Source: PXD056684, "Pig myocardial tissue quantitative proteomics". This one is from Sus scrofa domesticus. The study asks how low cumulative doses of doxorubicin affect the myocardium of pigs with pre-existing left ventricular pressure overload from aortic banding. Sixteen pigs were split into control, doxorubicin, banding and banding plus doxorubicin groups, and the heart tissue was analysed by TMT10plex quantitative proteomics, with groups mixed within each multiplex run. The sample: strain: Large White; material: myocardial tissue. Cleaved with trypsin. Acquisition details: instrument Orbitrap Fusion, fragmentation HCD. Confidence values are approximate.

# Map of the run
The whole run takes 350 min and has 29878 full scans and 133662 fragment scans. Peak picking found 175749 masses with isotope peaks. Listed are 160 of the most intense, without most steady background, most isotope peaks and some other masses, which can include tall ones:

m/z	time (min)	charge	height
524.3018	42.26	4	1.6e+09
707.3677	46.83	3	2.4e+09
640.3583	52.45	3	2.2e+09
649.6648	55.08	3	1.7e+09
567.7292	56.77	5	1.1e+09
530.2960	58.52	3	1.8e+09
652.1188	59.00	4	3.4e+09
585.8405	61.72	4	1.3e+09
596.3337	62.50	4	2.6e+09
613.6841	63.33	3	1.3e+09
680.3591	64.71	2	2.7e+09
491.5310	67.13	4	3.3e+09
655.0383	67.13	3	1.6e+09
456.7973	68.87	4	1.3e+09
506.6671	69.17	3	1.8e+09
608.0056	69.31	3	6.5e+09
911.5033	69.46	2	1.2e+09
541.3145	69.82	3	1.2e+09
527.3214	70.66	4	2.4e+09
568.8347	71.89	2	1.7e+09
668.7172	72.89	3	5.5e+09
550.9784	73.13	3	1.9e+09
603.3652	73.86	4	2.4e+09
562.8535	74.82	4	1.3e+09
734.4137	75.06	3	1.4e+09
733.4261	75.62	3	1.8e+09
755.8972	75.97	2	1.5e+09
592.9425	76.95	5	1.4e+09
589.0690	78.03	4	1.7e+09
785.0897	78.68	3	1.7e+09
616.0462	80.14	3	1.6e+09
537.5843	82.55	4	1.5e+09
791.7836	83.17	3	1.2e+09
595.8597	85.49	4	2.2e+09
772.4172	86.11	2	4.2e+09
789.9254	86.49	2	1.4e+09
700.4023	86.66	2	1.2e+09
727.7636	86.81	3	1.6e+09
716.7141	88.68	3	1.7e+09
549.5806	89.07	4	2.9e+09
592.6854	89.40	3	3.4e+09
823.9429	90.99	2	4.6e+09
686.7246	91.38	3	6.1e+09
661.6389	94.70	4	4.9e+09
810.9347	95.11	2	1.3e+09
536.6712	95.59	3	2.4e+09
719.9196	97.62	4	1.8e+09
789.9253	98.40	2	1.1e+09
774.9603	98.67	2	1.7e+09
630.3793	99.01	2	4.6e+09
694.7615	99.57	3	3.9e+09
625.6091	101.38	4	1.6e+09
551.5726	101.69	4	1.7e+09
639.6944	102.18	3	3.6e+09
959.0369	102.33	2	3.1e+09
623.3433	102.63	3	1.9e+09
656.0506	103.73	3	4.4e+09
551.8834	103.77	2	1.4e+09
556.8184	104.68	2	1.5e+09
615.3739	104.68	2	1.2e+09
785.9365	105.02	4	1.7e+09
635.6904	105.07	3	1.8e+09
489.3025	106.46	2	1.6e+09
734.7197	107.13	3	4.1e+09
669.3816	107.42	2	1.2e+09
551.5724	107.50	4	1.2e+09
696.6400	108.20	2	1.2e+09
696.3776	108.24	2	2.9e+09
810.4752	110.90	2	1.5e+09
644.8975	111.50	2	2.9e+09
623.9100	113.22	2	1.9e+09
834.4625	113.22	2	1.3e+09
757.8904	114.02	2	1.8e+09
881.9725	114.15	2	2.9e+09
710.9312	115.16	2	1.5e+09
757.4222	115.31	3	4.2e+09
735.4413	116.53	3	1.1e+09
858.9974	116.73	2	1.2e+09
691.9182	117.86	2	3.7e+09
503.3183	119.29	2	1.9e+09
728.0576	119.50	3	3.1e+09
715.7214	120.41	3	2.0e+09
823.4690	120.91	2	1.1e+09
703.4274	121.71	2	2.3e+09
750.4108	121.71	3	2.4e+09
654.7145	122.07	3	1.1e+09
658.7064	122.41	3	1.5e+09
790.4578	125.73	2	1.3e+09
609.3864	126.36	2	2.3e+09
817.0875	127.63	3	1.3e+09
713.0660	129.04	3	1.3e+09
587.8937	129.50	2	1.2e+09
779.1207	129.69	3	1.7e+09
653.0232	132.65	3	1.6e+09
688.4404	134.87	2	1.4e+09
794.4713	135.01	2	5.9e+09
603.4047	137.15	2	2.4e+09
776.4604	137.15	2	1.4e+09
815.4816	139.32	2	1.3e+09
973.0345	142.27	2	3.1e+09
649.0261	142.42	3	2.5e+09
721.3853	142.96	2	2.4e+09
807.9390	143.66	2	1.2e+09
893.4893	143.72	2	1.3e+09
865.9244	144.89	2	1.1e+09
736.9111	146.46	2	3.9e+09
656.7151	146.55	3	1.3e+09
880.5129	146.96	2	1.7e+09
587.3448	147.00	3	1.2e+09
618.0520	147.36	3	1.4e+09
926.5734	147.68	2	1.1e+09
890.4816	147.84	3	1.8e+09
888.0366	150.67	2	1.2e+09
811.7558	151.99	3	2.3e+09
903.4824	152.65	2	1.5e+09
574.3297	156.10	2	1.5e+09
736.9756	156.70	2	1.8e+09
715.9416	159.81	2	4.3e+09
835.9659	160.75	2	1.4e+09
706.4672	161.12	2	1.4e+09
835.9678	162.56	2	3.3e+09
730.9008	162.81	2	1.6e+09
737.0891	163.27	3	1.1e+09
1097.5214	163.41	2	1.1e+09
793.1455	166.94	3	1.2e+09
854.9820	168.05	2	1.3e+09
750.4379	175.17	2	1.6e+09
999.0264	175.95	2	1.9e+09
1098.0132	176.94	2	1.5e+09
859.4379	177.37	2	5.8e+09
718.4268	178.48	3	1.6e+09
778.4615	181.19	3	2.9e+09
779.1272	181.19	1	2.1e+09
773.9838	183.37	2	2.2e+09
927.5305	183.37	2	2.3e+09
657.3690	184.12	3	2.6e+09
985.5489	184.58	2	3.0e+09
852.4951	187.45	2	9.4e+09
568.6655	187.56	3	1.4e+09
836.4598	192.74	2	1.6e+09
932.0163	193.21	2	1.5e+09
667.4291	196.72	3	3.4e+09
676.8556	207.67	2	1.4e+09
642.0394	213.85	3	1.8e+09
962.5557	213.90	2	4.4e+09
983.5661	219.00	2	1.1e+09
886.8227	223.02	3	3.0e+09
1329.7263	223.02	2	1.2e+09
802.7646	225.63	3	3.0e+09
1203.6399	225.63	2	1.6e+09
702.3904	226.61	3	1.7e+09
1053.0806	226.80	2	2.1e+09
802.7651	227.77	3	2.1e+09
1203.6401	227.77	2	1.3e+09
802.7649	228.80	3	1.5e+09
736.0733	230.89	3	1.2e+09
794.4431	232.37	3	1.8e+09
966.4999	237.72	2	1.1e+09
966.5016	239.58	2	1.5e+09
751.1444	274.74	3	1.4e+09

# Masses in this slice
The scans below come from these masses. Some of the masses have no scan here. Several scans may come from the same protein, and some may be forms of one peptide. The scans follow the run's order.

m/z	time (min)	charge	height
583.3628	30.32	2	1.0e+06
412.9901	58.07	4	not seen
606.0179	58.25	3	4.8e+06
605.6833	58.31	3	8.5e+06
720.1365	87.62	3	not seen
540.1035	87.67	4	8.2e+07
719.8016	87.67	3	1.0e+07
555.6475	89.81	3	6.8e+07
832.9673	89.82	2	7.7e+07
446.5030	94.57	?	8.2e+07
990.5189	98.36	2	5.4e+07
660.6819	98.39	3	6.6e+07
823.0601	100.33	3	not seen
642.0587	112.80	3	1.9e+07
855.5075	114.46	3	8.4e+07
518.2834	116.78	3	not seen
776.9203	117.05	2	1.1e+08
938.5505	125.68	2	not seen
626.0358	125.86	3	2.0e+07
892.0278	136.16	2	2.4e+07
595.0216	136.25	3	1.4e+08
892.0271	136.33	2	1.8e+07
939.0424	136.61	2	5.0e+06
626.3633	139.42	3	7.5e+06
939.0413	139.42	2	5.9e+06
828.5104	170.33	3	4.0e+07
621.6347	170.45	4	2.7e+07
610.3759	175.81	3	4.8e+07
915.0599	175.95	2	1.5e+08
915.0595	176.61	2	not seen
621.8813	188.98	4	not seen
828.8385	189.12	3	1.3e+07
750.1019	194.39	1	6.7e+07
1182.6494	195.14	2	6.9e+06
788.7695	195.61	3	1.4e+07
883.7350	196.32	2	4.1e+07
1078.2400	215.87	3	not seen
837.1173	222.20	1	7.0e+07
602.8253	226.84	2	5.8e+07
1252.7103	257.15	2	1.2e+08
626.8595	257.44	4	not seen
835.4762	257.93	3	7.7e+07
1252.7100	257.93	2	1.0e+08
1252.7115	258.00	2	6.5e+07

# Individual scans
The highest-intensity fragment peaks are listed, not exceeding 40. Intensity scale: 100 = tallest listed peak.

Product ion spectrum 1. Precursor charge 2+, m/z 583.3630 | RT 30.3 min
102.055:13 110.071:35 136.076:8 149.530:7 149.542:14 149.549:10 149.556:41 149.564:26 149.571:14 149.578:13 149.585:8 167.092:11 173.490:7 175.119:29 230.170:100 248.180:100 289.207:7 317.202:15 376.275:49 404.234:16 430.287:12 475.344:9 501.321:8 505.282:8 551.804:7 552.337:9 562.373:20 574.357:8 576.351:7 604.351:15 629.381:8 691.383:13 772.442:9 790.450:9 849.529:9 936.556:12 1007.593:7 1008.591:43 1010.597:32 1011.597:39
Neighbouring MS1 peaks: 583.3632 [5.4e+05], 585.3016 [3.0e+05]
Identified fragments: 376.275 (y1), 475.344 (y2), 562.373 (y3), 849.529 (y6), 317.202 (b1), 404.234 (b2), 505.282 (b3), 604.351 (b4), 691.383 (b5), 790.450 (b6), 772.442 (b6-H2O), 289.207 (a1), 576.351 (a4), 574.357 (precursor-H2O++), 230.170 (whole tag)
Peptide candidates: {"(tmt)-SSTVSVK(tmt)": "99%"}
From: Titin (A0A8D1CN76)

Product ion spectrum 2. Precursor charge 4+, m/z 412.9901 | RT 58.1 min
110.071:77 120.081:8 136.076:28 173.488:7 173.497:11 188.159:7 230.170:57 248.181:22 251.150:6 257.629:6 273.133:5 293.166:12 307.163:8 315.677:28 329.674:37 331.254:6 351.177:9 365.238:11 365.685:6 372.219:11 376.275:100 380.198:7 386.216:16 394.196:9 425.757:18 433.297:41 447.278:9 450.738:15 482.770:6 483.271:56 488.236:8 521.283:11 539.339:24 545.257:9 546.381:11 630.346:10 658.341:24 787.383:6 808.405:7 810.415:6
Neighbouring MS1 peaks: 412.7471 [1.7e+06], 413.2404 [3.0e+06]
Identified fragments: 376.275 (y1), 539.339 (y2), 521.283 (b5), 658.341 (b6), 329.674 (b6++), 386.216 (b7++), 450.738 (b8++), 630.346 (a6), 251.150 (HL internal), 351.177 (HNV internal), 488.236 (HNVH internal), 110.071 (imm(H)), 136.076 (imm(Y)), 230.170 (whole tag)
Peptide candidates: {"IGHNVHLELPYK(tmt)": "99%"}
From: Titin (A0A8D1CN76)

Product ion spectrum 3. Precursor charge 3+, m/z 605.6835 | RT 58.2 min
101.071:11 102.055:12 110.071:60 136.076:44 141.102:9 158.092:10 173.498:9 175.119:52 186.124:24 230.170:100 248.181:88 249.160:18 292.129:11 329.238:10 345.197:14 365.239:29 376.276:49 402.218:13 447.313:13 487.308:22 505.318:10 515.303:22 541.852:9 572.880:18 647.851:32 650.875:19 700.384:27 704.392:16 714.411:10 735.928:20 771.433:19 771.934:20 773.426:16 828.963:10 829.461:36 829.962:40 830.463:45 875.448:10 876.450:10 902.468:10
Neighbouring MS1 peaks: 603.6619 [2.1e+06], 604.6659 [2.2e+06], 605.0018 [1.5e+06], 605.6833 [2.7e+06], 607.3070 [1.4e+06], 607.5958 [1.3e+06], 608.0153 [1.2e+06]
Identified fragments: 175.119 (y1), 650.875 (y9++), 735.928 (y11++), 345.197 (b1), 402.218 (b2), 515.303 (b3), 541.852 (b6++), 714.411 (b9++), 771.433 (b10++), 158.092 (y1-NH3), 487.308 (a3), 102.055 (imm(E)), 230.170 (whole tag), 771.934 (b10++ iso1)
Peptide candidates: {"(tmt)-DGLPLK(tmt)ESENVR": "99%"}
From: Titin (A0A8D1CN76)

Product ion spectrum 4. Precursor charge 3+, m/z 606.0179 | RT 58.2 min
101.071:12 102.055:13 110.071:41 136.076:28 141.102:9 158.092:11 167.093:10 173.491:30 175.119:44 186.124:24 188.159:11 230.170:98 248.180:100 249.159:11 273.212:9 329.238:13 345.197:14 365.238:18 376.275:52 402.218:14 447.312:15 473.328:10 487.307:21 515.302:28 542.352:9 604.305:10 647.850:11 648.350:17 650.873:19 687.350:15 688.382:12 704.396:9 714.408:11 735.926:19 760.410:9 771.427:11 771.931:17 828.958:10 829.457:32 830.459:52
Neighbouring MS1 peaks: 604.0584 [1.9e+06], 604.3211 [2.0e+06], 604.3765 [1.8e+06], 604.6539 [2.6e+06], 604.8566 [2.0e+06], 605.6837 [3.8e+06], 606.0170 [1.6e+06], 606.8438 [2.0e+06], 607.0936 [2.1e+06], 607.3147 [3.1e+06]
Identified fragments: 175.119 (y1), 604.305 (y5), 650.873 (y9++), 735.926 (y11++), 345.197 (b1), 402.218 (b2), 515.302 (b3), 714.408 (b9++), 771.427 (b10++), 158.092 (y1-NH3), 487.307 (a3), 102.055 (imm(E)), 230.170 (whole tag), 771.931 (b10++ iso1)
Peptide candidates: {"(tmt)-DGLPLK(tmt)ESENVR picked at isotope +1": "99%"}
From: Titin (A0A8D1CN76)

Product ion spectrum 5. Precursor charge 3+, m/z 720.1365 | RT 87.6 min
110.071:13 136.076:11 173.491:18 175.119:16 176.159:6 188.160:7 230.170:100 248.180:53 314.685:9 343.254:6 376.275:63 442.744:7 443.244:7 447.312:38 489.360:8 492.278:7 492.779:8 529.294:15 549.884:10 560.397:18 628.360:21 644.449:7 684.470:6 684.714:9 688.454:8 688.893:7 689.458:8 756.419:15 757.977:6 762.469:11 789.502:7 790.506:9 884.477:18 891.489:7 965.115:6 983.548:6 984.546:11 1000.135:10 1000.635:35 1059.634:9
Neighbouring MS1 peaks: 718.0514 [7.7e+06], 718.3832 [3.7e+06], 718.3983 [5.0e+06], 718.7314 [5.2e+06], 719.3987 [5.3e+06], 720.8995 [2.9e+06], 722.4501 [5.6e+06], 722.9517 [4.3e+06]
Identified fragments: 376.275 (y1), 489.360 (y2), 762.469 (y4), 1059.634 (y7), 644.449 (b2), 549.884 (b4++), 689.458 (b7-H2O++), 230.170 (whole tag)
Peptide candidates: {"(tmt)-GK(tmt)PK(tmt)PSISWLK(tmt) picked at isotope +1": "99%"}
From: Titin (A0A8D1CN76)

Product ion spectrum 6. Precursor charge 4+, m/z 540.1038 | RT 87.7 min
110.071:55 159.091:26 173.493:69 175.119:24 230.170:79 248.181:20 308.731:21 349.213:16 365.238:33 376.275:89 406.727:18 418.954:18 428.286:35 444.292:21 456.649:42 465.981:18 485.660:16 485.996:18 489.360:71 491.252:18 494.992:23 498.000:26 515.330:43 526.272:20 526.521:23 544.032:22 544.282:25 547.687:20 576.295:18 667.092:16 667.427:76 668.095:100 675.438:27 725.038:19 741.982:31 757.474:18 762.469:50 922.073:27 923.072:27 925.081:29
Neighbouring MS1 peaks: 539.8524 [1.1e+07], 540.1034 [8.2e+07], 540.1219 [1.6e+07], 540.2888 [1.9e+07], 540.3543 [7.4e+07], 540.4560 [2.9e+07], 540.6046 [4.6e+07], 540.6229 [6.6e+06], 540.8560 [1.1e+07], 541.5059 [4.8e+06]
Identified fragments: 376.275 (y1), 489.360 (y2), 675.438 (y3), 762.469 (y4), 757.474 (y9++), 428.286 (b6+++), 465.981 (b7+++), 741.982 (b8++), 494.992 (b8+++), 159.091 (imm(W)), 230.170 (whole tag)
Peptide candidates: {"(tmt)-GK(tmt)PK(tmt)PSISWLK(tmt)": "99%"}
From: Titin (A0A8D1CN76)

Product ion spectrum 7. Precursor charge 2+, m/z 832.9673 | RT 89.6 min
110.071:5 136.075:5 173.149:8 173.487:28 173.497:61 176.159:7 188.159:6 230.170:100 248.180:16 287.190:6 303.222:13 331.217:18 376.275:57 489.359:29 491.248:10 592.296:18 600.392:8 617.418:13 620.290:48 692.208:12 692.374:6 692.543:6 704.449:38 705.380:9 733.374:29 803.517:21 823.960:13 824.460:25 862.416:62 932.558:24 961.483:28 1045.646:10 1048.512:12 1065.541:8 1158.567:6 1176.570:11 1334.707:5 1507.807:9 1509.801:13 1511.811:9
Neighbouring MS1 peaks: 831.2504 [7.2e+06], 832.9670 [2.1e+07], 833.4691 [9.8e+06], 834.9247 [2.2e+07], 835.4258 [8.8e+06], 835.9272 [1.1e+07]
Identified fragments: 376.275 (y1), 489.359 (y2), 617.418 (y3), 704.449 (y4), 803.517 (y5), 932.558 (y6), 1045.646 (y7), 1334.707 (y9), 331.217 (b1), 491.248 (b2), 620.290 (b3), 733.374 (b4), 862.416 (b5), 961.483 (b6), 1048.512 (b7), 1176.570 (b8), 600.392 (y3-NH3), 1158.567 (b8-H2O), 303.222 (a1), 592.296 (a3), 705.380 (a4), 823.960 (precursor-H2O++), 824.460 (precursor-NH3++), 230.170 (whole tag)
Peptide candidates: {"(tmt)-TC(cam)EIEVSQLK(tmt)": "99%"}
From: Titin (A0A8D1CN76)

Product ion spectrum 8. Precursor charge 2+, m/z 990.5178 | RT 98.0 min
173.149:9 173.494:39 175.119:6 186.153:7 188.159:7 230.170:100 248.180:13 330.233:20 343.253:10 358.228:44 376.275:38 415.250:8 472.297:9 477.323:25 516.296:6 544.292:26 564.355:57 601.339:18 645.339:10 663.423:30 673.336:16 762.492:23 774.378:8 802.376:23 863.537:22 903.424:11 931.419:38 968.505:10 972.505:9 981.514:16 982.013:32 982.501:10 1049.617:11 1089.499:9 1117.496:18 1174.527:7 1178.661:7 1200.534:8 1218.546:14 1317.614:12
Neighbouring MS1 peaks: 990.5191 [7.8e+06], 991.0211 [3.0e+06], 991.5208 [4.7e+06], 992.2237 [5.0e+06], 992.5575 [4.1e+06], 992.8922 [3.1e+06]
Identified fragments: 376.275 (y1), 477.323 (y2), 564.355 (y3), 663.423 (y4), 762.492 (y5), 863.537 (y6), 1049.617 (y7), 1178.661 (y8), 358.228 (b1), 415.250 (b2), 544.292 (b3), 673.336 (b4), 802.376 (b5), 931.419 (b6), 1117.496 (b7), 1218.546 (b8), 1317.614 (b9), 1200.534 (b8-H2O), 330.233 (a1), 516.296 (a3), 645.339 (a4), 774.378 (a5), 903.424 (a6), 1089.499 (a7), 981.514 (precursor-H2O++), 982.013 (precursor-NH3++), 230.170 (whole tag)
Peptide candidates: {"(tmt)-QGEEEEWTVVSTK(tmt)": "99%"}
From: Titin (A0A8D1CN76)

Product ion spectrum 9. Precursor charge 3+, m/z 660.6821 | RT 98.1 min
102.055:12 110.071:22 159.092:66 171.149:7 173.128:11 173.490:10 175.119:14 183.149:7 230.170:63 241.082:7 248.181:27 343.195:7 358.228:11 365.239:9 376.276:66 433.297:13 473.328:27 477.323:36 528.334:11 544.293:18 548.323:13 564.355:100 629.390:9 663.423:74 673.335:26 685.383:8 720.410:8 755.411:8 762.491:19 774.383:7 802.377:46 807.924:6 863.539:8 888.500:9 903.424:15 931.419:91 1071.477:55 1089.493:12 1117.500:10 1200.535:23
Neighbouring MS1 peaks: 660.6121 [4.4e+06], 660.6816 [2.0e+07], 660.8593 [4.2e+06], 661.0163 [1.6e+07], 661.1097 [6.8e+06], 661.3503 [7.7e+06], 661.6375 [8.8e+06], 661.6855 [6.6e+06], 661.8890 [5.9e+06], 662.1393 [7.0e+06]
Same neutral mass as scan 8, in a different charge state and at about the same time. Shared peaks include that scan's b6, b7, y1, y2, y3, y4, y5 and y6.
Identified fragments: 376.276 (y1), 477.323 (y2), 564.355 (y3), 663.423 (y4), 762.491 (y5), 863.539 (y6), 358.228 (b1), 544.293 (b3), 673.335 (b4), 802.377 (b5), 931.419 (b6), 1117.500 (b7), 1200.535 (b8-H2O), 774.383 (a5), 903.424 (a6), 102.055 (imm(E)), 159.092 (imm(W)), 230.170 (whole tag)
Peptide candidates: {"(tmt)-QGEEEEWTVVSTK(tmt)": "99%"}
From: Titin (A0A8D1CN76)

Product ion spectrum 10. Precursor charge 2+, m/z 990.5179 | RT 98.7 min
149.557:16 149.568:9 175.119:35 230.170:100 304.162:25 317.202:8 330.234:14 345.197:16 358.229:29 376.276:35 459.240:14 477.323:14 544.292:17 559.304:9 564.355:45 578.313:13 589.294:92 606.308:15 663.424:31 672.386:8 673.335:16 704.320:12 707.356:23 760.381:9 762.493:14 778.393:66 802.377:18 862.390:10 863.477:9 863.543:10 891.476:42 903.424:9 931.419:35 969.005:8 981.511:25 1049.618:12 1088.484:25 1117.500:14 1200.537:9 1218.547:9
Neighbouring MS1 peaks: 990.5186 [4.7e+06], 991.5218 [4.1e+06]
The same precursor as scan 8. The peaks in common include scan 8's b8, y1, y2, y3, y4, y5, y6 and y7.
Identified fragments: 376.276 (y1), 477.323 (y2), 564.355 (y3), 663.424 (y4), 762.493 (y5), 863.543 (y6), 1049.618 (y7), 358.229 (b1), 544.292 (b3), 673.335 (b4), 802.377 (b5), 931.419 (b6), 1117.500 (b7), 1218.547 (b8), 1200.537 (b8-H2O), 330.234 (a1), 903.424 (a6), 981.511 (precursor-H2O++), 230.170 (whole tag)
Peptide candidates: {"(tmt)-QGEEEEWTVVSTK(tmt)": "99%"}
From: Titin (A0A8D1CN76)

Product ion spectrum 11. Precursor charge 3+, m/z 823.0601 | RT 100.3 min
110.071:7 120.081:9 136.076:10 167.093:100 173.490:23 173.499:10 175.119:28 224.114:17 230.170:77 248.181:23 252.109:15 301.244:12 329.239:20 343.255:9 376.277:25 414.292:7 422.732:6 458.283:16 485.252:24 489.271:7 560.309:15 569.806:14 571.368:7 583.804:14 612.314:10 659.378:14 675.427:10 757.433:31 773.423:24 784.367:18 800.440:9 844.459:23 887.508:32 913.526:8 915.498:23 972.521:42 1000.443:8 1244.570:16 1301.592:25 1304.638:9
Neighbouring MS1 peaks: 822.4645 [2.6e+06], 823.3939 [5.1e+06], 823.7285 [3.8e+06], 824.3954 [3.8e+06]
Identified fragments: 175.119 (y1), 485.252 (y3), 784.367 (y6), 1000.443 (y8), 1244.570 (y10), 1301.592 (y11), 329.239 (b1), 489.271 (b2), 560.309 (b3), 659.378 (b4), 773.423 (b5), 844.459 (b6), 915.498 (b7), 972.521 (b8), 583.804 (b9++), 612.314 (b10++), 301.244 (a1), 224.114 (GH(cam)-CO internal), 252.109 (GH(cam) internal), 110.071 (imm(H)), 120.081 (imm(F)), 136.076 (imm(Y)), 230.170 (whole tag)
Peptide candidates: {"(tmt)-VC(cam)AVNAAGH(cam)GPFSEPSDFYR": "90%"}
From: Titin (A0A8D1CN76)

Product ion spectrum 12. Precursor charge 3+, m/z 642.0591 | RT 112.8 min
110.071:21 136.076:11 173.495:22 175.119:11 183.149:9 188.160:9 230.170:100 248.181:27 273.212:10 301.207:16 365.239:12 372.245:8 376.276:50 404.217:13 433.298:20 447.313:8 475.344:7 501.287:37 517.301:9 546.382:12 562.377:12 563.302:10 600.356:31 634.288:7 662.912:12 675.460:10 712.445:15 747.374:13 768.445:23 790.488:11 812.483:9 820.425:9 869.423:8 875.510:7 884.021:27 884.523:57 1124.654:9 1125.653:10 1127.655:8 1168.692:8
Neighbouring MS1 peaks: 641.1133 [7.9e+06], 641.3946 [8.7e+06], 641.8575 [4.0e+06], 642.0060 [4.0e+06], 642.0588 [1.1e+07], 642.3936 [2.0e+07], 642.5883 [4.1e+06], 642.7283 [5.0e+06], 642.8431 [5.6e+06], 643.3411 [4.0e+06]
Identified fragments: 376.276 (y1), 475.344 (y2), 562.377 (y3), 675.460 (y4), 790.488 (y5), 662.912 (y10++), 712.445 (y11++), 812.483 (y13++), 301.207 (b1), 372.245 (b2), 501.287 (b3), 600.356 (b4), 768.445 (b6), 273.212 (a1), 230.170 (whole tag)
Peptide candidates: {"(tmt)-AAEVPAPIRDLSVK(tmt)": "99%"}
From: Titin (A0A8D1CN76)

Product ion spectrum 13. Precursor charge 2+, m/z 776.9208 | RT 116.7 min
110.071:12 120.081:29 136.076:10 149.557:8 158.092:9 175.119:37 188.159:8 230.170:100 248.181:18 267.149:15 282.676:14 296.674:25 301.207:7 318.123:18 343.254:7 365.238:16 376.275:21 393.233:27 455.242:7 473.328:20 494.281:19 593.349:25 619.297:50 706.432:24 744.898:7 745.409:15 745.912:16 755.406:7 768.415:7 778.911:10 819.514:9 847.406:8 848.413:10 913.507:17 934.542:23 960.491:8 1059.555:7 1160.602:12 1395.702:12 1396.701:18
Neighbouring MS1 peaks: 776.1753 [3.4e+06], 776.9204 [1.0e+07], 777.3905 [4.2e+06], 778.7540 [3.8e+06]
Identified fragments: 175.119 (y1), 619.297 (y5), 847.406 (y7), 960.491 (y8), 1059.555 (y9), 1160.602 (y10), 393.233 (b1), 494.281 (b2), 593.349 (b3), 706.432 (b4), 819.514 (b5), 934.542 (b6), 158.092 (y1-NH3), 318.123 (y2-NH3), 365.238 (a1), 136.076 (imm(Y)), 230.170 (whole tag)
Peptide candidates: {"(tmt)-YTVILDNAVC(cam)R": "99%"}
From: Titin (A0A8D1CN76)

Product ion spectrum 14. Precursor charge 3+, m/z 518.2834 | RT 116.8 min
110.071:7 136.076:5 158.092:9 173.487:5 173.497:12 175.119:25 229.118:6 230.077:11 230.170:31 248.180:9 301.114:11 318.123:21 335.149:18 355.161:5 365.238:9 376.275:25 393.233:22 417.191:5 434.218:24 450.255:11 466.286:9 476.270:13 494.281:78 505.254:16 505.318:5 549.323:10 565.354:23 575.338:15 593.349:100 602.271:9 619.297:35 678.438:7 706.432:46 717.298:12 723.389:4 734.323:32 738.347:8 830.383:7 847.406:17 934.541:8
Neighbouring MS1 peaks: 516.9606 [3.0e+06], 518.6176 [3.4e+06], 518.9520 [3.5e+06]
The same neutral mass as scan 13, at another charge and at about the same time. The peaks in common include scan 13's b1, b2, b3, b4, b6, y1, y5 and y7.
Identified fragments: 175.119 (y1), 335.149 (y2), 434.218 (y3), 505.254 (y4), 619.297 (y5), 734.323 (y6), 847.406 (y7), 393.233 (b1), 494.281 (b2), 593.349 (b3), 706.432 (b4), 934.541 (b6), 158.092 (y1-NH3), 318.123 (y2-NH3), 417.191 (y3-NH3), 602.271 (y5-NH3), 717.298 (y6-NH3), 830.383 (y7-NH3), 476.270 (b2-H2O), 575.338 (b3-H2O), 365.238 (a1), 466.286 (a2), 565.354 (a3), 678.438 (a4), 229.118 (LD internal), 230.077 (DN internal), 301.114 (DNA internal), 136.076 (imm(Y)), 230.170 (whole tag)
Peptide candidates: {"(tmt)-YTVILDNAVC(cam)R": "99%"}
From: Titin (A0A8D1CN76)

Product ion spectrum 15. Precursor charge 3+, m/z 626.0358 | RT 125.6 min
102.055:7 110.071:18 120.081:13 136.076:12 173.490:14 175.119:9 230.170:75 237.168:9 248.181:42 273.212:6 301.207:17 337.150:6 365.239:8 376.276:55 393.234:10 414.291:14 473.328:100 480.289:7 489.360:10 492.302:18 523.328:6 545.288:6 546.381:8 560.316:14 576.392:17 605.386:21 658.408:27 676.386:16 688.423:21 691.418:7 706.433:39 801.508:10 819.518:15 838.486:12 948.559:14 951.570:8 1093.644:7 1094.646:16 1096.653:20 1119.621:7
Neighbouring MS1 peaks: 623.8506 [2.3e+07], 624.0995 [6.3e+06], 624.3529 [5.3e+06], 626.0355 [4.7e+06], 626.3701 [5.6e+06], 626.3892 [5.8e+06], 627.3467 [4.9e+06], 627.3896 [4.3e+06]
Identified fragments: 376.276 (y1), 473.328 (y2), 237.168 (y2++), 658.408 (y4), 393.234 (b1), 492.302 (b2), 605.386 (b3), 706.433 (b4), 819.518 (b5), 948.559 (b6), 1119.621 (b8), 688.423 (b4-H2O), 801.508 (b5-H2O), 365.239 (a1), 102.055 (imm(E)), 136.076 (imm(Y)), 230.170 (whole tag)
Peptide candidates: {"(tmt)-YVLTIENGVGQPK(tmt)": "99%"}
From: Titin (A0A8D1CN76)

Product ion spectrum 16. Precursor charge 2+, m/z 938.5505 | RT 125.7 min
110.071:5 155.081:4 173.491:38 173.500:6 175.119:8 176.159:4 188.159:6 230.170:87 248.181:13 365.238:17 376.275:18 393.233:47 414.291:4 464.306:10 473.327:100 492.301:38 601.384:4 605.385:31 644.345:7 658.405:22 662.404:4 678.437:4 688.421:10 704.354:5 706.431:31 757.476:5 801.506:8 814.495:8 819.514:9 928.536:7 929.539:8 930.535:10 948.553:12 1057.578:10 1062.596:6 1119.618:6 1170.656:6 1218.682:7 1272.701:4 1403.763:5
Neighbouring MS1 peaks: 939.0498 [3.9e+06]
Same neutral mass as scan 15, at another charge and at about the same time. Recurring here: that scan's b3, b4, b5, b6, b8, y1, y2 and y4.
Identified fragments: 376.275 (y1), 473.327 (y2), 601.384 (y3), 658.405 (y4), 757.476 (y5), 814.495 (y6), 928.536 (y7), 1057.578 (y8), 1170.656 (y9), 393.233 (b1), 492.301 (b2), 605.385 (b3), 706.431 (b4), 819.514 (b5), 948.553 (b6), 1062.596 (b7), 1119.618 (b8), 1218.682 (b9), 1403.763 (b11), 688.421 (b4-H2O), 801.506 (b5-H2O), 930.535 (b6-H2O), 365.238 (a1), 464.306 (a2), 678.437 (a4), 929.539 (precursor-H2O++), 230.170 (whole tag)
Peptide candidates: {"(tmt)-YVLTIENGVGQPK(tmt)": "99%"}
From: Titin (A0A8D1CN76)

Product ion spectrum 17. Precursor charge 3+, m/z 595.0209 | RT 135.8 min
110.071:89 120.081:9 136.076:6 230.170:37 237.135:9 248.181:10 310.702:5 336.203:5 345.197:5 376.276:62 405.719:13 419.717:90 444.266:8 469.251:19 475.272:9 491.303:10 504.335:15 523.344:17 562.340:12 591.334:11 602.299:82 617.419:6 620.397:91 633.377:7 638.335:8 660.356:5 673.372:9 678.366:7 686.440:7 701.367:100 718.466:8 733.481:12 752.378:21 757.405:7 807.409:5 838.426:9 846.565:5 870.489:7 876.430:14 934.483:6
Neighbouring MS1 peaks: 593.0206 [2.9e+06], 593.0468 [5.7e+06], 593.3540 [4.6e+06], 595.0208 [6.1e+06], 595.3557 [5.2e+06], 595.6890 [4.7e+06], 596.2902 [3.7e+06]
Identified fragments: 376.276 (y1), 523.344 (y2), 620.397 (y3), 310.702 (y3++), 733.481 (y4), 846.565 (y5), 602.299 (b4), 701.367 (b5), 838.426 (b6), 419.717 (b6++), 469.251 (b7++), 673.372 (a5), 237.135 (VH internal), 336.203 (VHV internal), 110.071 (imm(H)), 120.081 (imm(F)), 230.170 (whole tag)
Peptide candidates: {"(tmt)-AGEDVHVLIPFK(tmt)": "99%"}
From: Titin (A0A8D1CN76)

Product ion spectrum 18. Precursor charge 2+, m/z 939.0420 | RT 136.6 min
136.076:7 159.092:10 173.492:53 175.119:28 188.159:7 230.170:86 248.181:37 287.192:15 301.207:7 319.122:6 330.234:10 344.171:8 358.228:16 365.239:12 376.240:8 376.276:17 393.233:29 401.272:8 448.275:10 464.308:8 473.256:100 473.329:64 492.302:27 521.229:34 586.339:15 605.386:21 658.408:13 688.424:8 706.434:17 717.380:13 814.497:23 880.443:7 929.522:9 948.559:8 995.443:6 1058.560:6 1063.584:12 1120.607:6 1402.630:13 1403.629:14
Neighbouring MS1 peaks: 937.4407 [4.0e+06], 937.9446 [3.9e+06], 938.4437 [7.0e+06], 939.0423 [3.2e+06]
Compared with scan 16, the neutral mass is about 0.98 Da heavier. Recurring here: that scan's b2, b3, b4, b6, y1, y2, y4 and y6. Moved by the same mass: that scan's b7 to 1063.584, b8 to 1120.607, y7 to 929.522, y8 to 1058.560.
Identified fragments: 376.276 (y1), 473.329 (y2), 658.408 (y4), 814.497 (y6), 929.522 (y7), 1058.560 (y8), 393.233 (b1), 492.302 (b2), 605.386 (b3), 706.434 (b4), 948.559 (b6), 1063.584 (b7), 1120.607 (b8), 688.424 (b4-H2O), 365.239 (a1), 464.308 (a2), 136.076 (imm(Y)), 230.170 (whole tag)
Peptide candidates: {"(tmt)-YVLTIEN(deam)GVGQPK(tmt)": "99%"}
From: Titin (A0A8D1CN76)

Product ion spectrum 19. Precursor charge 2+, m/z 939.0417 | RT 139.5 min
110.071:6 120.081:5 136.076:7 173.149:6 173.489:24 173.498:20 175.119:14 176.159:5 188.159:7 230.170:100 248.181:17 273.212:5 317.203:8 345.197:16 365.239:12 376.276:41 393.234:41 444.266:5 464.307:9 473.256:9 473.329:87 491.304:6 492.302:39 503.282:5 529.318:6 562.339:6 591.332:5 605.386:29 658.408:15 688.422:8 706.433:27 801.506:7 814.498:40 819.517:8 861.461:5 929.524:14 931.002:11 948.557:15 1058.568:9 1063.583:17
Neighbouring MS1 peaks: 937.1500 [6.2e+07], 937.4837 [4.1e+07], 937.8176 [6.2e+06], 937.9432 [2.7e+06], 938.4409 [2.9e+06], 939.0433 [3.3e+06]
Same precursor as scan 18, but 3 min later. Recurring here: scan 18's b6, b7, y1, y2, y4, y6, y7 and y8.
Identified fragments: 376.276 (y1), 473.329 (y2), 658.408 (y4), 814.498 (y6), 929.524 (y7), 1058.568 (y8), 393.234 (b1), 492.302 (b2), 605.386 (b3), 706.433 (b4), 819.517 (b5), 948.557 (b6), 1063.583 (b7), 688.422 (b4-H2O), 801.506 (b5-H2O), 365.239 (a1), 464.307 (a2), 136.076 (imm(Y)), 230.170 (whole tag)
Peptide candidates: {"(tmt)-YVLTIEN(deam)GVGQPK(tmt)": "99%"}
From: Titin (A0A8D1CN76)

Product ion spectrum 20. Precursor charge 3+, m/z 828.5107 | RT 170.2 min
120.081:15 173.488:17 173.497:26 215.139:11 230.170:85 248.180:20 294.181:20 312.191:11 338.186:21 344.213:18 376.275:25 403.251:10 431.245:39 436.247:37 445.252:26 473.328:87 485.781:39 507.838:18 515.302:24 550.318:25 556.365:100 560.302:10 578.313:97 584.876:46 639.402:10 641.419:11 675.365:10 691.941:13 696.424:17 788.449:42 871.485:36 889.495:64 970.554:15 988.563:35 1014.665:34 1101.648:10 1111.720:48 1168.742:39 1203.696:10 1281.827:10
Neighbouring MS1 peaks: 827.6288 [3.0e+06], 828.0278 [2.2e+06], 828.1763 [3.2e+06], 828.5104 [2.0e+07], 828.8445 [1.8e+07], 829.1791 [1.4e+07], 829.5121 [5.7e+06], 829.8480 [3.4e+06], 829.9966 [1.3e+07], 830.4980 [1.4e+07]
Identified fragments: 376.275 (y1), 473.328 (y2), 1014.665 (y5), 507.838 (y5++), 1111.720 (y6), 556.365 (y6++), 1168.742 (y7), 584.876 (y7++), 1281.827 (y8), 641.419 (y8++), 691.941 (y9++), 344.213 (b1), 431.245 (b2), 578.313 (b3), 675.365 (b4), 788.449 (b5), 889.495 (b6), 988.563 (b7), 1101.648 (b8), 560.302 (b3-H2O), 871.485 (b6-H2O), 970.554 (b7-H2O), 403.251 (a2), 550.318 (a3), 215.139 (IT internal), 294.181 (PIT-H2O internal), 312.191 (PIT internal), 639.402 (PPSK(tmt) internal), 120.081 (imm(F)), 230.170 (whole tag)
Peptide candidates: {"(tmt)-NSFPITVITLGPPSK(tmt)PK(tmt)": "99%"}
From: Titin (A0A8D1CN76)

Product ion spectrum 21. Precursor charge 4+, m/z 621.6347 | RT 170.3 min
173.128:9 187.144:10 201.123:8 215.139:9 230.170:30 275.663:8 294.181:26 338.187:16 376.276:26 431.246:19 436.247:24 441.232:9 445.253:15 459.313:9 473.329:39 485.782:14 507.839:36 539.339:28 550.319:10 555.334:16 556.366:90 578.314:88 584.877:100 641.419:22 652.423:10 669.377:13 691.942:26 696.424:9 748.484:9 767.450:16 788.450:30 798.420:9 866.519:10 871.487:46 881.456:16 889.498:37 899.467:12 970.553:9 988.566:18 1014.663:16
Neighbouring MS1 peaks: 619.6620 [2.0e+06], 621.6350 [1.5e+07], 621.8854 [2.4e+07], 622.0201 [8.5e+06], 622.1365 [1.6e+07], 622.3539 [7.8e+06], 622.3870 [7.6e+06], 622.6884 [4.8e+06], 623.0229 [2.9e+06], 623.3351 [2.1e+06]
The same neutral mass as scan 20, in a different charge state and at about the same time. Shared peaks include scan 20's y1, y2, y5, y5++, y6++, y7++, y8++ and y9++.
Identified fragments: 376.276 (y1), 473.329 (y2), 459.313 (y4++), 1014.663 (y5), 507.839 (y5++), 556.366 (y6++), 584.877 (y7++), 641.419 (y8++), 691.942 (y9++), 748.484 (y10++), 431.246 (b2), 578.314 (b3), 788.450 (b5), 889.498 (b6), 988.566 (b7), 871.487 (b6-H2O), 970.553 (b7-H2O), 550.319 (a3), 173.128 (TV-CO internal), 187.144 (IT-CO internal), 201.123 (TV internal), 215.139 (IT internal), 230.170 (whole tag)
Peptide candidates: {"(tmt)-NSFPITVITLGPPSK(tmt)PK(tmt)": "99%"}
From: Titin (A0A8D1CN76)
Apparently also in the isolation window: (tmt)-DPLNETVVDLYK(tmt) (3+, m/z 622.02): 539.339 (y2), 555.334 (b3), 652.423 (y3), 669.377 (b4), 767.450 (y4), 798.420 (b5), 866.519 (y5), 899.467 (b6)

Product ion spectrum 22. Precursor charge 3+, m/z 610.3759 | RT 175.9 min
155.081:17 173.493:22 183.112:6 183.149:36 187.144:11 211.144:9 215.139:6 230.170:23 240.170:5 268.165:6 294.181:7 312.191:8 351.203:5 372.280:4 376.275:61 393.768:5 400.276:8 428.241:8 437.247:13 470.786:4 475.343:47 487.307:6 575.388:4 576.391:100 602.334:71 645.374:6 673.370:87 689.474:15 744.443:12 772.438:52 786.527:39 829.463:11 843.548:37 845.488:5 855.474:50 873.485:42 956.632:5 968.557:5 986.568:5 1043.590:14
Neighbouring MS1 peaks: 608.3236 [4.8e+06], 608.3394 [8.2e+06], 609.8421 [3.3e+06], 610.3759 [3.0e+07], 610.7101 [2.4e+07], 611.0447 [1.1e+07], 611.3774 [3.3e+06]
Identified fragments: 376.275 (y1), 475.343 (y2), 576.391 (y3), 689.474 (y4), 786.527 (y5), 393.768 (y5++), 843.548 (y6), 956.632 (y7), 400.276 (b2), 487.307 (b3), 602.334 (b4), 673.370 (b5), 772.438 (b6), 873.485 (b7), 986.568 (b8), 1043.590 (b9), 855.474 (b7-H2O), 968.557 (b8-H2O), 372.280 (a2), 645.374 (a5), 744.443 (a6), 845.488 (a7), 155.081 (GP internal), 183.149 (PI-CO internal), 187.144 (TI-CO internal), 211.144 (PI internal), 215.139 (TI internal), 268.165 (IGP internal), 294.181 (PIT-H2O internal), 312.191 (PIT internal), 230.170 (whole tag)
Peptide candidates: {"(tmt)-GLSDAVTIGPITVK(tmt)": "99%"}
From: Titin (A0A8D1CN76)

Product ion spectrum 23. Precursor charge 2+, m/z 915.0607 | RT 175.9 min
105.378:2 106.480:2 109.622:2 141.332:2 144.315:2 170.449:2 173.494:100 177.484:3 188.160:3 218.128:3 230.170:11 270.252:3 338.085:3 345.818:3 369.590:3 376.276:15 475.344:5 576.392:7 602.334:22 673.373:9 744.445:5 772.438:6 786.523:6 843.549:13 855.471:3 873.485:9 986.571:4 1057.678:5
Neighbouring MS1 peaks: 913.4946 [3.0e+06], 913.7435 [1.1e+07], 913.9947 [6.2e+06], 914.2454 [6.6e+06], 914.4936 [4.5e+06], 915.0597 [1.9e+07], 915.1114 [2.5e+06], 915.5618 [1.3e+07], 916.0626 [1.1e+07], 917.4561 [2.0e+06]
The same neutral mass as scan 22, in a different charge state and at about the same time. Recurring here: scan 22's b6, b7, b8, y1, y2, y3, y5 and y6.
Identified fragments: 376.276 (y1), 475.344 (y2), 576.392 (y3), 786.523 (y5), 843.549 (y6), 1057.678 (y8), 602.334 (b4), 673.373 (b5), 772.438 (b6), 873.485 (b7), 986.571 (b8), 855.471 (b7-H2O), 744.445 (a6), 230.170 (whole tag)
Peptide candidates: {"(tmt)-GLSDAVTIGPITVK(tmt)": "99%"}
From: Titin (A0A8D1CN76)

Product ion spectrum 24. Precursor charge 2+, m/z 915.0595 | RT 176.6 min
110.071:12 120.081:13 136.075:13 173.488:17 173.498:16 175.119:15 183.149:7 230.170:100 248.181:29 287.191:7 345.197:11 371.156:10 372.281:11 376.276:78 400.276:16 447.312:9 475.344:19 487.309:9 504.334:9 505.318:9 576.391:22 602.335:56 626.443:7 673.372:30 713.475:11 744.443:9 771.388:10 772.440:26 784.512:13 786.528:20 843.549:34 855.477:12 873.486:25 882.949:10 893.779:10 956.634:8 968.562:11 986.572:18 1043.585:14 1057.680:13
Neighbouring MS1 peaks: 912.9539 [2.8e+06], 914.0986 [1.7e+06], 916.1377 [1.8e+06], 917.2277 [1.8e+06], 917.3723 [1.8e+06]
The same neutral mass as scan 22, in a different charge state. Shared peaks include that scan's b8, b9, y1, y2, y3, y5, y6 and y7.
Identified fragments: 376.276 (y1), 475.344 (y2), 576.391 (y3), 786.528 (y5), 843.549 (y6), 956.634 (y7), 1057.680 (y8), 287.191 (b1), 400.276 (b2), 487.309 (b3), 602.335 (b4), 673.372 (b5), 772.440 (b6), 873.486 (b7), 986.572 (b8), 1043.585 (b9), 855.477 (b7-H2O), 968.562 (b8-H2O), 372.281 (a2), 744.443 (a6), 230.170 (whole tag)
Peptide candidates: {"(tmt)-GLSDAVTIGPITVK(tmt)": "99%"}
From: Titin (A0A8D1CN76)

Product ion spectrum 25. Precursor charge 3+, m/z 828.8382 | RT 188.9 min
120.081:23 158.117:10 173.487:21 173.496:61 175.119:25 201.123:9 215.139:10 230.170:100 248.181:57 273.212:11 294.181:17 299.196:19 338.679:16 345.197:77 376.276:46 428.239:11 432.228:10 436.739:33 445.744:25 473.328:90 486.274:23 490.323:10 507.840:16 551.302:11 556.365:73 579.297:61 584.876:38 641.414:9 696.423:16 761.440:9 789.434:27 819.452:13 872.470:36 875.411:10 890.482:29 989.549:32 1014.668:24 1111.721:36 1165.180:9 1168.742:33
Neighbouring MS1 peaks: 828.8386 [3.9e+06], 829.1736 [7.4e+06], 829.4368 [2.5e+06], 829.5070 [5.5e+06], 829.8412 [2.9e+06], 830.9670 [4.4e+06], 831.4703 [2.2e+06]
Against scan 20, this peptide measures about 0.98 Da heavier. Recurring here: that scan's y2, y5, y5++, y6, y6++, y7, y7++ and y8++. Shifted by that mass: that scan's b1 to 345.197, b2 to 432.228, b3 to 579.297, b5 to 789.434, b6 to 890.482.
Identified fragments: 376.276 (y1), 473.328 (y2), 1014.668 (y5), 507.840 (y5++), 1111.721 (y6), 556.365 (y6++), 1168.742 (y7), 584.876 (y7++), 641.414 (y8++), 345.197 (b1), 432.228 (b2), 579.297 (b3), 789.434 (b5), 890.482 (b6), 989.549 (b7), 872.470 (b6-H2O), 551.302 (a3), 761.440 (a5), 201.123 (TV internal), 215.139 (IT internal), 120.081 (imm(F)), 230.170 (whole tag)
Peptide candidates: {"(tmt)-N(deam)SFPITVITLGPPSK(tmt)PK(tmt)": "99%"}
From: Titin (A0A8D1CN76)

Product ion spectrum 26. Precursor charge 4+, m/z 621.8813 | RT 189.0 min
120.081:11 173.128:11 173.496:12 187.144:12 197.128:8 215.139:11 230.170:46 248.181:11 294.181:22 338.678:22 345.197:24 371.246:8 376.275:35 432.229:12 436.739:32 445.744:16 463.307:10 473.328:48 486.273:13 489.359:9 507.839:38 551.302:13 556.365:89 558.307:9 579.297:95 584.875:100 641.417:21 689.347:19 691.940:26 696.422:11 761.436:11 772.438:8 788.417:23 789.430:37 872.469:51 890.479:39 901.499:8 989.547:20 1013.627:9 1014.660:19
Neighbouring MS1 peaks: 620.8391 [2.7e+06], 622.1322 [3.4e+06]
The same neutral mass as scan 25, at another charge and at about the same time. Recurring here: scan 25's b6, b7, y1, y2, y5++, y6++, y7++ and y8++.
Identified fragments: 376.275 (y1), 473.328 (y2), 507.839 (y5++), 556.365 (y6++), 371.246 (y6+++), 584.875 (y7++), 641.417 (y8++), 691.940 (y9++), 345.197 (b1), 432.229 (b2), 579.297 (b3), 789.430 (b5), 890.479 (b6), 989.547 (b7), 872.469 (b6-H2O), 551.302 (a3), 761.436 (a5), 187.144 (IT-CO internal), 197.128 (IT-H2O internal), 215.139 (IT internal), 120.081 (imm(F)), 230.170 (whole tag)
Peptide candidates: {"(tmt)-N(deam)SFPITVITLGPPSK(tmt)PK(tmt)": "99%"}
From: Titin (A0A8D1CN76)

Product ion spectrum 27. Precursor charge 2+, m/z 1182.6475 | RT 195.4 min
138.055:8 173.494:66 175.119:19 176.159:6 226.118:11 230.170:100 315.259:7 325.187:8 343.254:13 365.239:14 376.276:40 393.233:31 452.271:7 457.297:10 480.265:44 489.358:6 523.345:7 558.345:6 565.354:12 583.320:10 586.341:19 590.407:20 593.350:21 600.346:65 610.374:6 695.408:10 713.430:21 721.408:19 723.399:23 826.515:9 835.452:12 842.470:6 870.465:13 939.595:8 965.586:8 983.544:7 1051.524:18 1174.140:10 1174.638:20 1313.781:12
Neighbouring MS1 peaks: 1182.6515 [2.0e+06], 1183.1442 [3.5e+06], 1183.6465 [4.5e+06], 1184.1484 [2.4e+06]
Identified fragments: 175.119 (y1), 600.346 (y5), 713.430 (y6), 826.515 (y7), 939.595 (y8), 1313.781 (y12), 393.233 (b1), 480.265 (b2), 593.350 (b3), 721.408 (b4), 835.452 (b5), 1051.524 (b7), 583.320 (y5-NH3), 365.239 (a1), 452.271 (a2), 565.354 (a3), 1174.140 (precursor-NH3++), 226.118 (PQ internal), 325.187 (PQV internal), 230.170 (whole tag), 1174.638 (precursor-NH3++ iso1)
Peptide candidates: {"(tmt)-YSIQNTDSSSLLIIPQVTR": "99%"}
From: Titin (A0A8D1CN76)
Apparently also in the isolation window: (tmt)-LNEHFLNTSDFLDTIK(tmt) (2+, m/z 1183.15): 376.276 (y1), 457.297 (b2), 489.358 (y2), 586.341 (b3), 590.407 (y3), 723.399 (b4), 870.465 (b5), 965.586 (y6)

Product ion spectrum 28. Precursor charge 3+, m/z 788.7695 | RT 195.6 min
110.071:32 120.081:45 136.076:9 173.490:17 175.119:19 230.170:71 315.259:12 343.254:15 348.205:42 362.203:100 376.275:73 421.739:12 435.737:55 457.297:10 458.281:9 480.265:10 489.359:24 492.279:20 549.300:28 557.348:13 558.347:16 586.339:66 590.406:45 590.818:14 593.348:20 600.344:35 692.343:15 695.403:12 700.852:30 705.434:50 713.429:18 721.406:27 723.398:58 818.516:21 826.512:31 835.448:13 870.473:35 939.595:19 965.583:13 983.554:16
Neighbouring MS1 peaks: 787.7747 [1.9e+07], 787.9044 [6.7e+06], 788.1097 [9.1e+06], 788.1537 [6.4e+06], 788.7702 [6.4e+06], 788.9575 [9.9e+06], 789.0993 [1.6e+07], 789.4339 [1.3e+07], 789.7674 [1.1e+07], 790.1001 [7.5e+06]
Same neutral mass as scan 27, in a different charge state and at about the same time. The peaks in common include scan 27's b3, b4, b5, y1, y5, y6, y7 and y8.
Identified fragments: 175.119 (y1), 600.344 (y5), 713.429 (y6), 826.512 (y7), 939.595 (y8), 480.265 (b2), 593.348 (b3), 721.406 (b4), 835.448 (b5), 136.076 (imm(Y)), 230.170 (whole tag)
Peptide candidates: {"(tmt)-YSIQNTDSSSLLIIPQVTR": "99%"}
From: Titin (A0A8D1CN76)
Apparently also in the isolation window: (tmt)-LNEHFLNTSDFLDTIK(tmt) (3+, m/z 789.10): 376.275 (y1), 457.297 (b2), 489.359 (y2), 586.339 (b3), 590.406 (y3), 705.434 (y4), 723.398 (b4), 818.516 (y5), 965.583 (y6), 983.554 (b6)

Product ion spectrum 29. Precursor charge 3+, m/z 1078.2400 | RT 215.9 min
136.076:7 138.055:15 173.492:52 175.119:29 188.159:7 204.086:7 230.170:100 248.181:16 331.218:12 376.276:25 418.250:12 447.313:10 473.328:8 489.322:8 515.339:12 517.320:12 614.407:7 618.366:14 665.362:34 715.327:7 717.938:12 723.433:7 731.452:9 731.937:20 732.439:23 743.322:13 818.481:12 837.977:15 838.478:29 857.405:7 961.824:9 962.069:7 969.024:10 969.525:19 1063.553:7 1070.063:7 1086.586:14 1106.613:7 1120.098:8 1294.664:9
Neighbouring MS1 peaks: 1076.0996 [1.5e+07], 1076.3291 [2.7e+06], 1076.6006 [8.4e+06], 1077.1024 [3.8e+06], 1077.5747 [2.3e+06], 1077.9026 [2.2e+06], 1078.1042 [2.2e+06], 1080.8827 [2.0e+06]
Identified fragments: 175.119 (y1), 665.362 (y5), 1294.664 (y12), 1063.553 (y17++), 331.218 (b1), 418.250 (b2), 517.320 (b3), 618.366 (b4), 731.452 (b5), 818.481 (b6), 731.937 (b9++), 837.977 (b11++), 969.024 (b13++), 489.322 (a3), 136.076 (imm(Y)), 230.170 (whole tag), 732.439 (b9++ iso1), 838.478 (b11++ iso1), 969.525 (b13++ iso1)
Peptide candidates: {"(tmt)-TSVTLSWTK(tmt)PDFDGGSVITDYVVER picked at isotope +2": "99%"}
From: Titin (A0A8D1CN76)

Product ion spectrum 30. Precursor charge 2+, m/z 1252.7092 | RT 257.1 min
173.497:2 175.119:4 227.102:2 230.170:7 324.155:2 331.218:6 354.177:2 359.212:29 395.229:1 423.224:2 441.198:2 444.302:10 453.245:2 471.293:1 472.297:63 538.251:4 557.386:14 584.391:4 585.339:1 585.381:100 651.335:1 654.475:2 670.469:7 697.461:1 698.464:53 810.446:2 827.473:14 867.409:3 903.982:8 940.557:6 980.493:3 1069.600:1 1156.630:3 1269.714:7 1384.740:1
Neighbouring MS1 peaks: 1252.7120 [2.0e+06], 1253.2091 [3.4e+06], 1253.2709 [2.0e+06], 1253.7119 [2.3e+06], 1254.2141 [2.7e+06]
Identified fragments: 175.119 (y1), 827.473 (y8), 940.557 (y9), 1069.600 (y10), 1156.630 (y11), 1269.714 (y12), 1384.740 (y13), 903.982 (y17++), 359.212 (b1), 472.297 (b2), 585.381 (b3), 698.464 (b4), 585.339 (y5-NH3), 810.446 (y8-NH3), 331.218 (a1), 444.302 (a2), 557.386 (a3), 670.469 (a4), 227.102 (PE internal), 324.155 (PPE internal), 354.177 (PGAQ internal), 423.224 (PPEV internal), 441.198 (PEVD internal), 453.245 (PGAQV internal), 538.251 (PPEVD internal), 651.335 (PPEVDL internal), 230.170 (whole tag)
Peptide candidates: {"(tmt)-ELIIPPEVDLSEIPGAQVTVR": "99%"}
From: Titin (A0A8D1CN76)

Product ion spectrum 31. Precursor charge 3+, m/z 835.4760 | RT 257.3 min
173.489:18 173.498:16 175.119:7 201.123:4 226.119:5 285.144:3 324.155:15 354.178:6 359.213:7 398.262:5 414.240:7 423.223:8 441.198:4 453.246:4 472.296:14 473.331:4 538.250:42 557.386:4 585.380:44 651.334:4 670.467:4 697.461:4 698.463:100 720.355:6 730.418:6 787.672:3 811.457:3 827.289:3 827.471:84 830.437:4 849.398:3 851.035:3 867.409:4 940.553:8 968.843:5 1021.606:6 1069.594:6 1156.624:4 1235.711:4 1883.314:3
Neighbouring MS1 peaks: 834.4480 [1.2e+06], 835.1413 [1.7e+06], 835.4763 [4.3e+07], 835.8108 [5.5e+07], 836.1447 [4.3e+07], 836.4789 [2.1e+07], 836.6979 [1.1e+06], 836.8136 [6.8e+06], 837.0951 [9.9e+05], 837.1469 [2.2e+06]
Same neutral mass as scan 30, at another charge and at about the same time. Recurring here: that scan's b2, b3, b4, y1, y8, y9, y10 and y11.
Identified fragments: 175.119 (y1), 730.418 (y7), 827.471 (y8), 414.240 (y8++), 940.553 (y9), 1069.594 (y10), 1156.624 (y11), 359.213 (b1), 472.296 (b2), 585.380 (b3), 698.463 (b4), 1021.606 (b7), 1235.711 (b9), 557.386 (a3), 670.467 (a4), 201.123 (LS internal), 226.119 (PGA internal), 324.155 (PPE internal), 354.178 (PGAQ internal), 423.223 (PPEV internal), 441.198 (PEVD internal), 453.246 (PGAQV internal), 538.250 (PPEVD internal), 651.334 (PPEVDL internal)
Peptide candidates: {"(tmt)-ELIIPPEVDLSEIPGAQVTVR": "99%"}
From: Titin (A0A8D1CN76)

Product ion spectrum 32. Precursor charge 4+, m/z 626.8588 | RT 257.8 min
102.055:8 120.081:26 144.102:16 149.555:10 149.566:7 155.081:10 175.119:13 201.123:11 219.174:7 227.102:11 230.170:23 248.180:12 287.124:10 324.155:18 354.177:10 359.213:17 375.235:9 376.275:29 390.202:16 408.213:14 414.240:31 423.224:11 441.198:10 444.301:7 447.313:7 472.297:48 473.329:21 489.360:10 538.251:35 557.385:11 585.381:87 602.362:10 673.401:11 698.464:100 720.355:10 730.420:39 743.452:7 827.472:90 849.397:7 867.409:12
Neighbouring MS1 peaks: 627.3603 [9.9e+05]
Same neutral mass as scan 31, in a different charge state. The peaks in common include that scan's b1, b2, b3, b4, y1, y7, y8 and y8++.
Identified fragments: 175.119 (y1), 375.235 (y3), 602.362 (y5), 673.401 (y6), 730.420 (y7), 827.472 (y8), 414.240 (y8++), 359.213 (b1), 472.297 (b2), 585.381 (b3), 698.464 (b4), 444.301 (a2), 557.385 (a3), 155.081 (PG internal), 201.123 (LS internal), 227.102 (PE internal), 324.155 (PPE internal), 354.177 (PGAQ internal), 423.224 (PPEV internal), 441.198 (PEVD internal), 538.251 (PPEVD internal), 102.055 (imm(E)), 230.170 (whole tag)
Peptide candidates: {"(tmt)-ELIIPPEVDLSEIPGAQVTVR": "99%"}
From: Titin (A0A8D1CN76)

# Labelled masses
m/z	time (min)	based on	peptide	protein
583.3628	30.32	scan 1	(tmt)-SSTVSVK(tmt)	Titin (A0A8D1CN76)
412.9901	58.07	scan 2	IGHNVHLELPYK(tmt)	Titin (A0A8D1CN76)
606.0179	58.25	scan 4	(tmt)-DGLPLK(tmt)ESENVR picked at isotope +1	Titin (A0A8D1CN76)
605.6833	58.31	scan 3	(tmt)-DGLPLK(tmt)ESENVR	Titin (A0A8D1CN76)
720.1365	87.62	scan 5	(tmt)-GK(tmt)PK(tmt)PSISWLK(tmt) picked at isotope +1	Titin (A0A8D1CN76)
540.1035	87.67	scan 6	(tmt)-GK(tmt)PK(tmt)PSISWLK(tmt)	Titin (A0A8D1CN76)
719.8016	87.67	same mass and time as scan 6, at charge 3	(tmt)-GK(tmt)PK(tmt)PSISWLK(tmt)	Titin (A0A8D1CN76)
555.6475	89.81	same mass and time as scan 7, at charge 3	(tmt)-TC(cam)EIEVSQLK(tmt)	Titin (A0A8D1CN76)
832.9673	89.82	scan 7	(tmt)-TC(cam)EIEVSQLK(tmt)	Titin (A0A8D1CN76)
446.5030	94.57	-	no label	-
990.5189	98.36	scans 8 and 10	(tmt)-QGEEEEWTVVSTK(tmt)	Titin (A0A8D1CN76)
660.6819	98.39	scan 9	(tmt)-QGEEEEWTVVSTK(tmt)	Titin (A0A8D1CN76)
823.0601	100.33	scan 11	(tmt)-VC(cam)AVNAAGH(cam)GPFSEPSDFYR	Titin (A0A8D1CN76)
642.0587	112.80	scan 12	(tmt)-AAEVPAPIRDLSVK(tmt)	Titin (A0A8D1CN76)
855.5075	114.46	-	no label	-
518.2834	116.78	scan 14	(tmt)-YTVILDNAVC(cam)R	Titin (A0A8D1CN76)
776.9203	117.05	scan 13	(tmt)-YTVILDNAVC(cam)R	Titin (A0A8D1CN76)
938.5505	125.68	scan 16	(tmt)-YVLTIENGVGQPK(tmt)	Titin (A0A8D1CN76)
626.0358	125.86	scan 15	(tmt)-YVLTIENGVGQPK(tmt)	Titin (A0A8D1CN76)
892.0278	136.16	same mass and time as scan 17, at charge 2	(tmt)-AGEDVHVLIPFK(tmt)	Titin (A0A8D1CN76)
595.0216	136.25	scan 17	(tmt)-AGEDVHVLIPFK(tmt)	Titin (A0A8D1CN76)
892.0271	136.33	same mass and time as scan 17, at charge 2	(tmt)-AGEDVHVLIPFK(tmt)	Titin (A0A8D1CN76)
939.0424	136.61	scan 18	(tmt)-YVLTIEN(deam)GVGQPK(tmt)	Titin (A0A8D1CN76)
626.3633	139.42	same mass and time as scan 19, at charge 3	(tmt)-YVLTIEN(deam)GVGQPK(tmt)	Titin (A0A8D1CN76)
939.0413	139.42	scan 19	(tmt)-YVLTIEN(deam)GVGQPK(tmt)	Titin (A0A8D1CN76)
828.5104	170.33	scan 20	(tmt)-NSFPITVITLGPPSK(tmt)PK(tmt)	Titin (A0A8D1CN76)
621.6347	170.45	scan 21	(tmt)-NSFPITVITLGPPSK(tmt)PK(tmt)	Titin (A0A8D1CN76)
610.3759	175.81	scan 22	(tmt)-GLSDAVTIGPITVK(tmt)	Titin (A0A8D1CN76)
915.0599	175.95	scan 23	(tmt)-GLSDAVTIGPITVK(tmt)	Titin (A0A8D1CN76)
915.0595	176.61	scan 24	(tmt)-GLSDAVTIGPITVK(tmt)	Titin (A0A8D1CN76)
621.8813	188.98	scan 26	(tmt)-N(deam)SFPITVITLGPPSK(tmt)PK(tmt)	Titin (A0A8D1CN76)
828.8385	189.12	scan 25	(tmt)-N(deam)SFPITVITLGPPSK(tmt)PK(tmt)	Titin (A0A8D1CN76)
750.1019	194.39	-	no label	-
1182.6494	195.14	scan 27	(tmt)-YSIQNTDSSSLLIIPQVTR	Titin (A0A8D1CN76)
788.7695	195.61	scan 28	(tmt)-YSIQNTDSSSLLIIPQVTR	Titin (A0A8D1CN76)
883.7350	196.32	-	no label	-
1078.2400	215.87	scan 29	(tmt)-TSVTLSWTK(tmt)PDFDGGSVITDYVVER picked at isotope +2	Titin (A0A8D1CN76)
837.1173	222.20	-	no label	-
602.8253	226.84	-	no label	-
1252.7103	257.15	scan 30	(tmt)-ELIIPPEVDLSEIPGAQVTVR	Titin (A0A8D1CN76)
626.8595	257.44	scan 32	(tmt)-ELIIPPEVDLSEIPGAQVTVR	Titin (A0A8D1CN76)
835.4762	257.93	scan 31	(tmt)-ELIIPPEVDLSEIPGAQVTVR	Titin (A0A8D1CN76)
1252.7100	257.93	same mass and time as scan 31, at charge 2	(tmt)-ELIIPPEVDLSEIPGAQVTVR	Titin (A0A8D1CN76)
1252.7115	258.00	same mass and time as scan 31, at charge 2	(tmt)-ELIIPPEVDLSEIPGAQVTVR	Titin (A0A8D1CN76)

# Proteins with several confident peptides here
- Scans 1, 2, 3, 4, 5, 6, 7, 8, 9, 10, 11, 12, 13, 14, 15, 16, 17, 18, 19, 20, 21, 22, 23, 24, 25, 26, 27, 28, 29, 30, 31 and 32: 16 peptides of Titin (A0A8D1CN76). These scans cover residues 20737-20756, 20804-20816, 20882-20893, 20915-20933, 20939-20958, 21056-21069, 21074-21098, 21114-21123, 21139-21208 and 21231-21258 of its 27023 residues.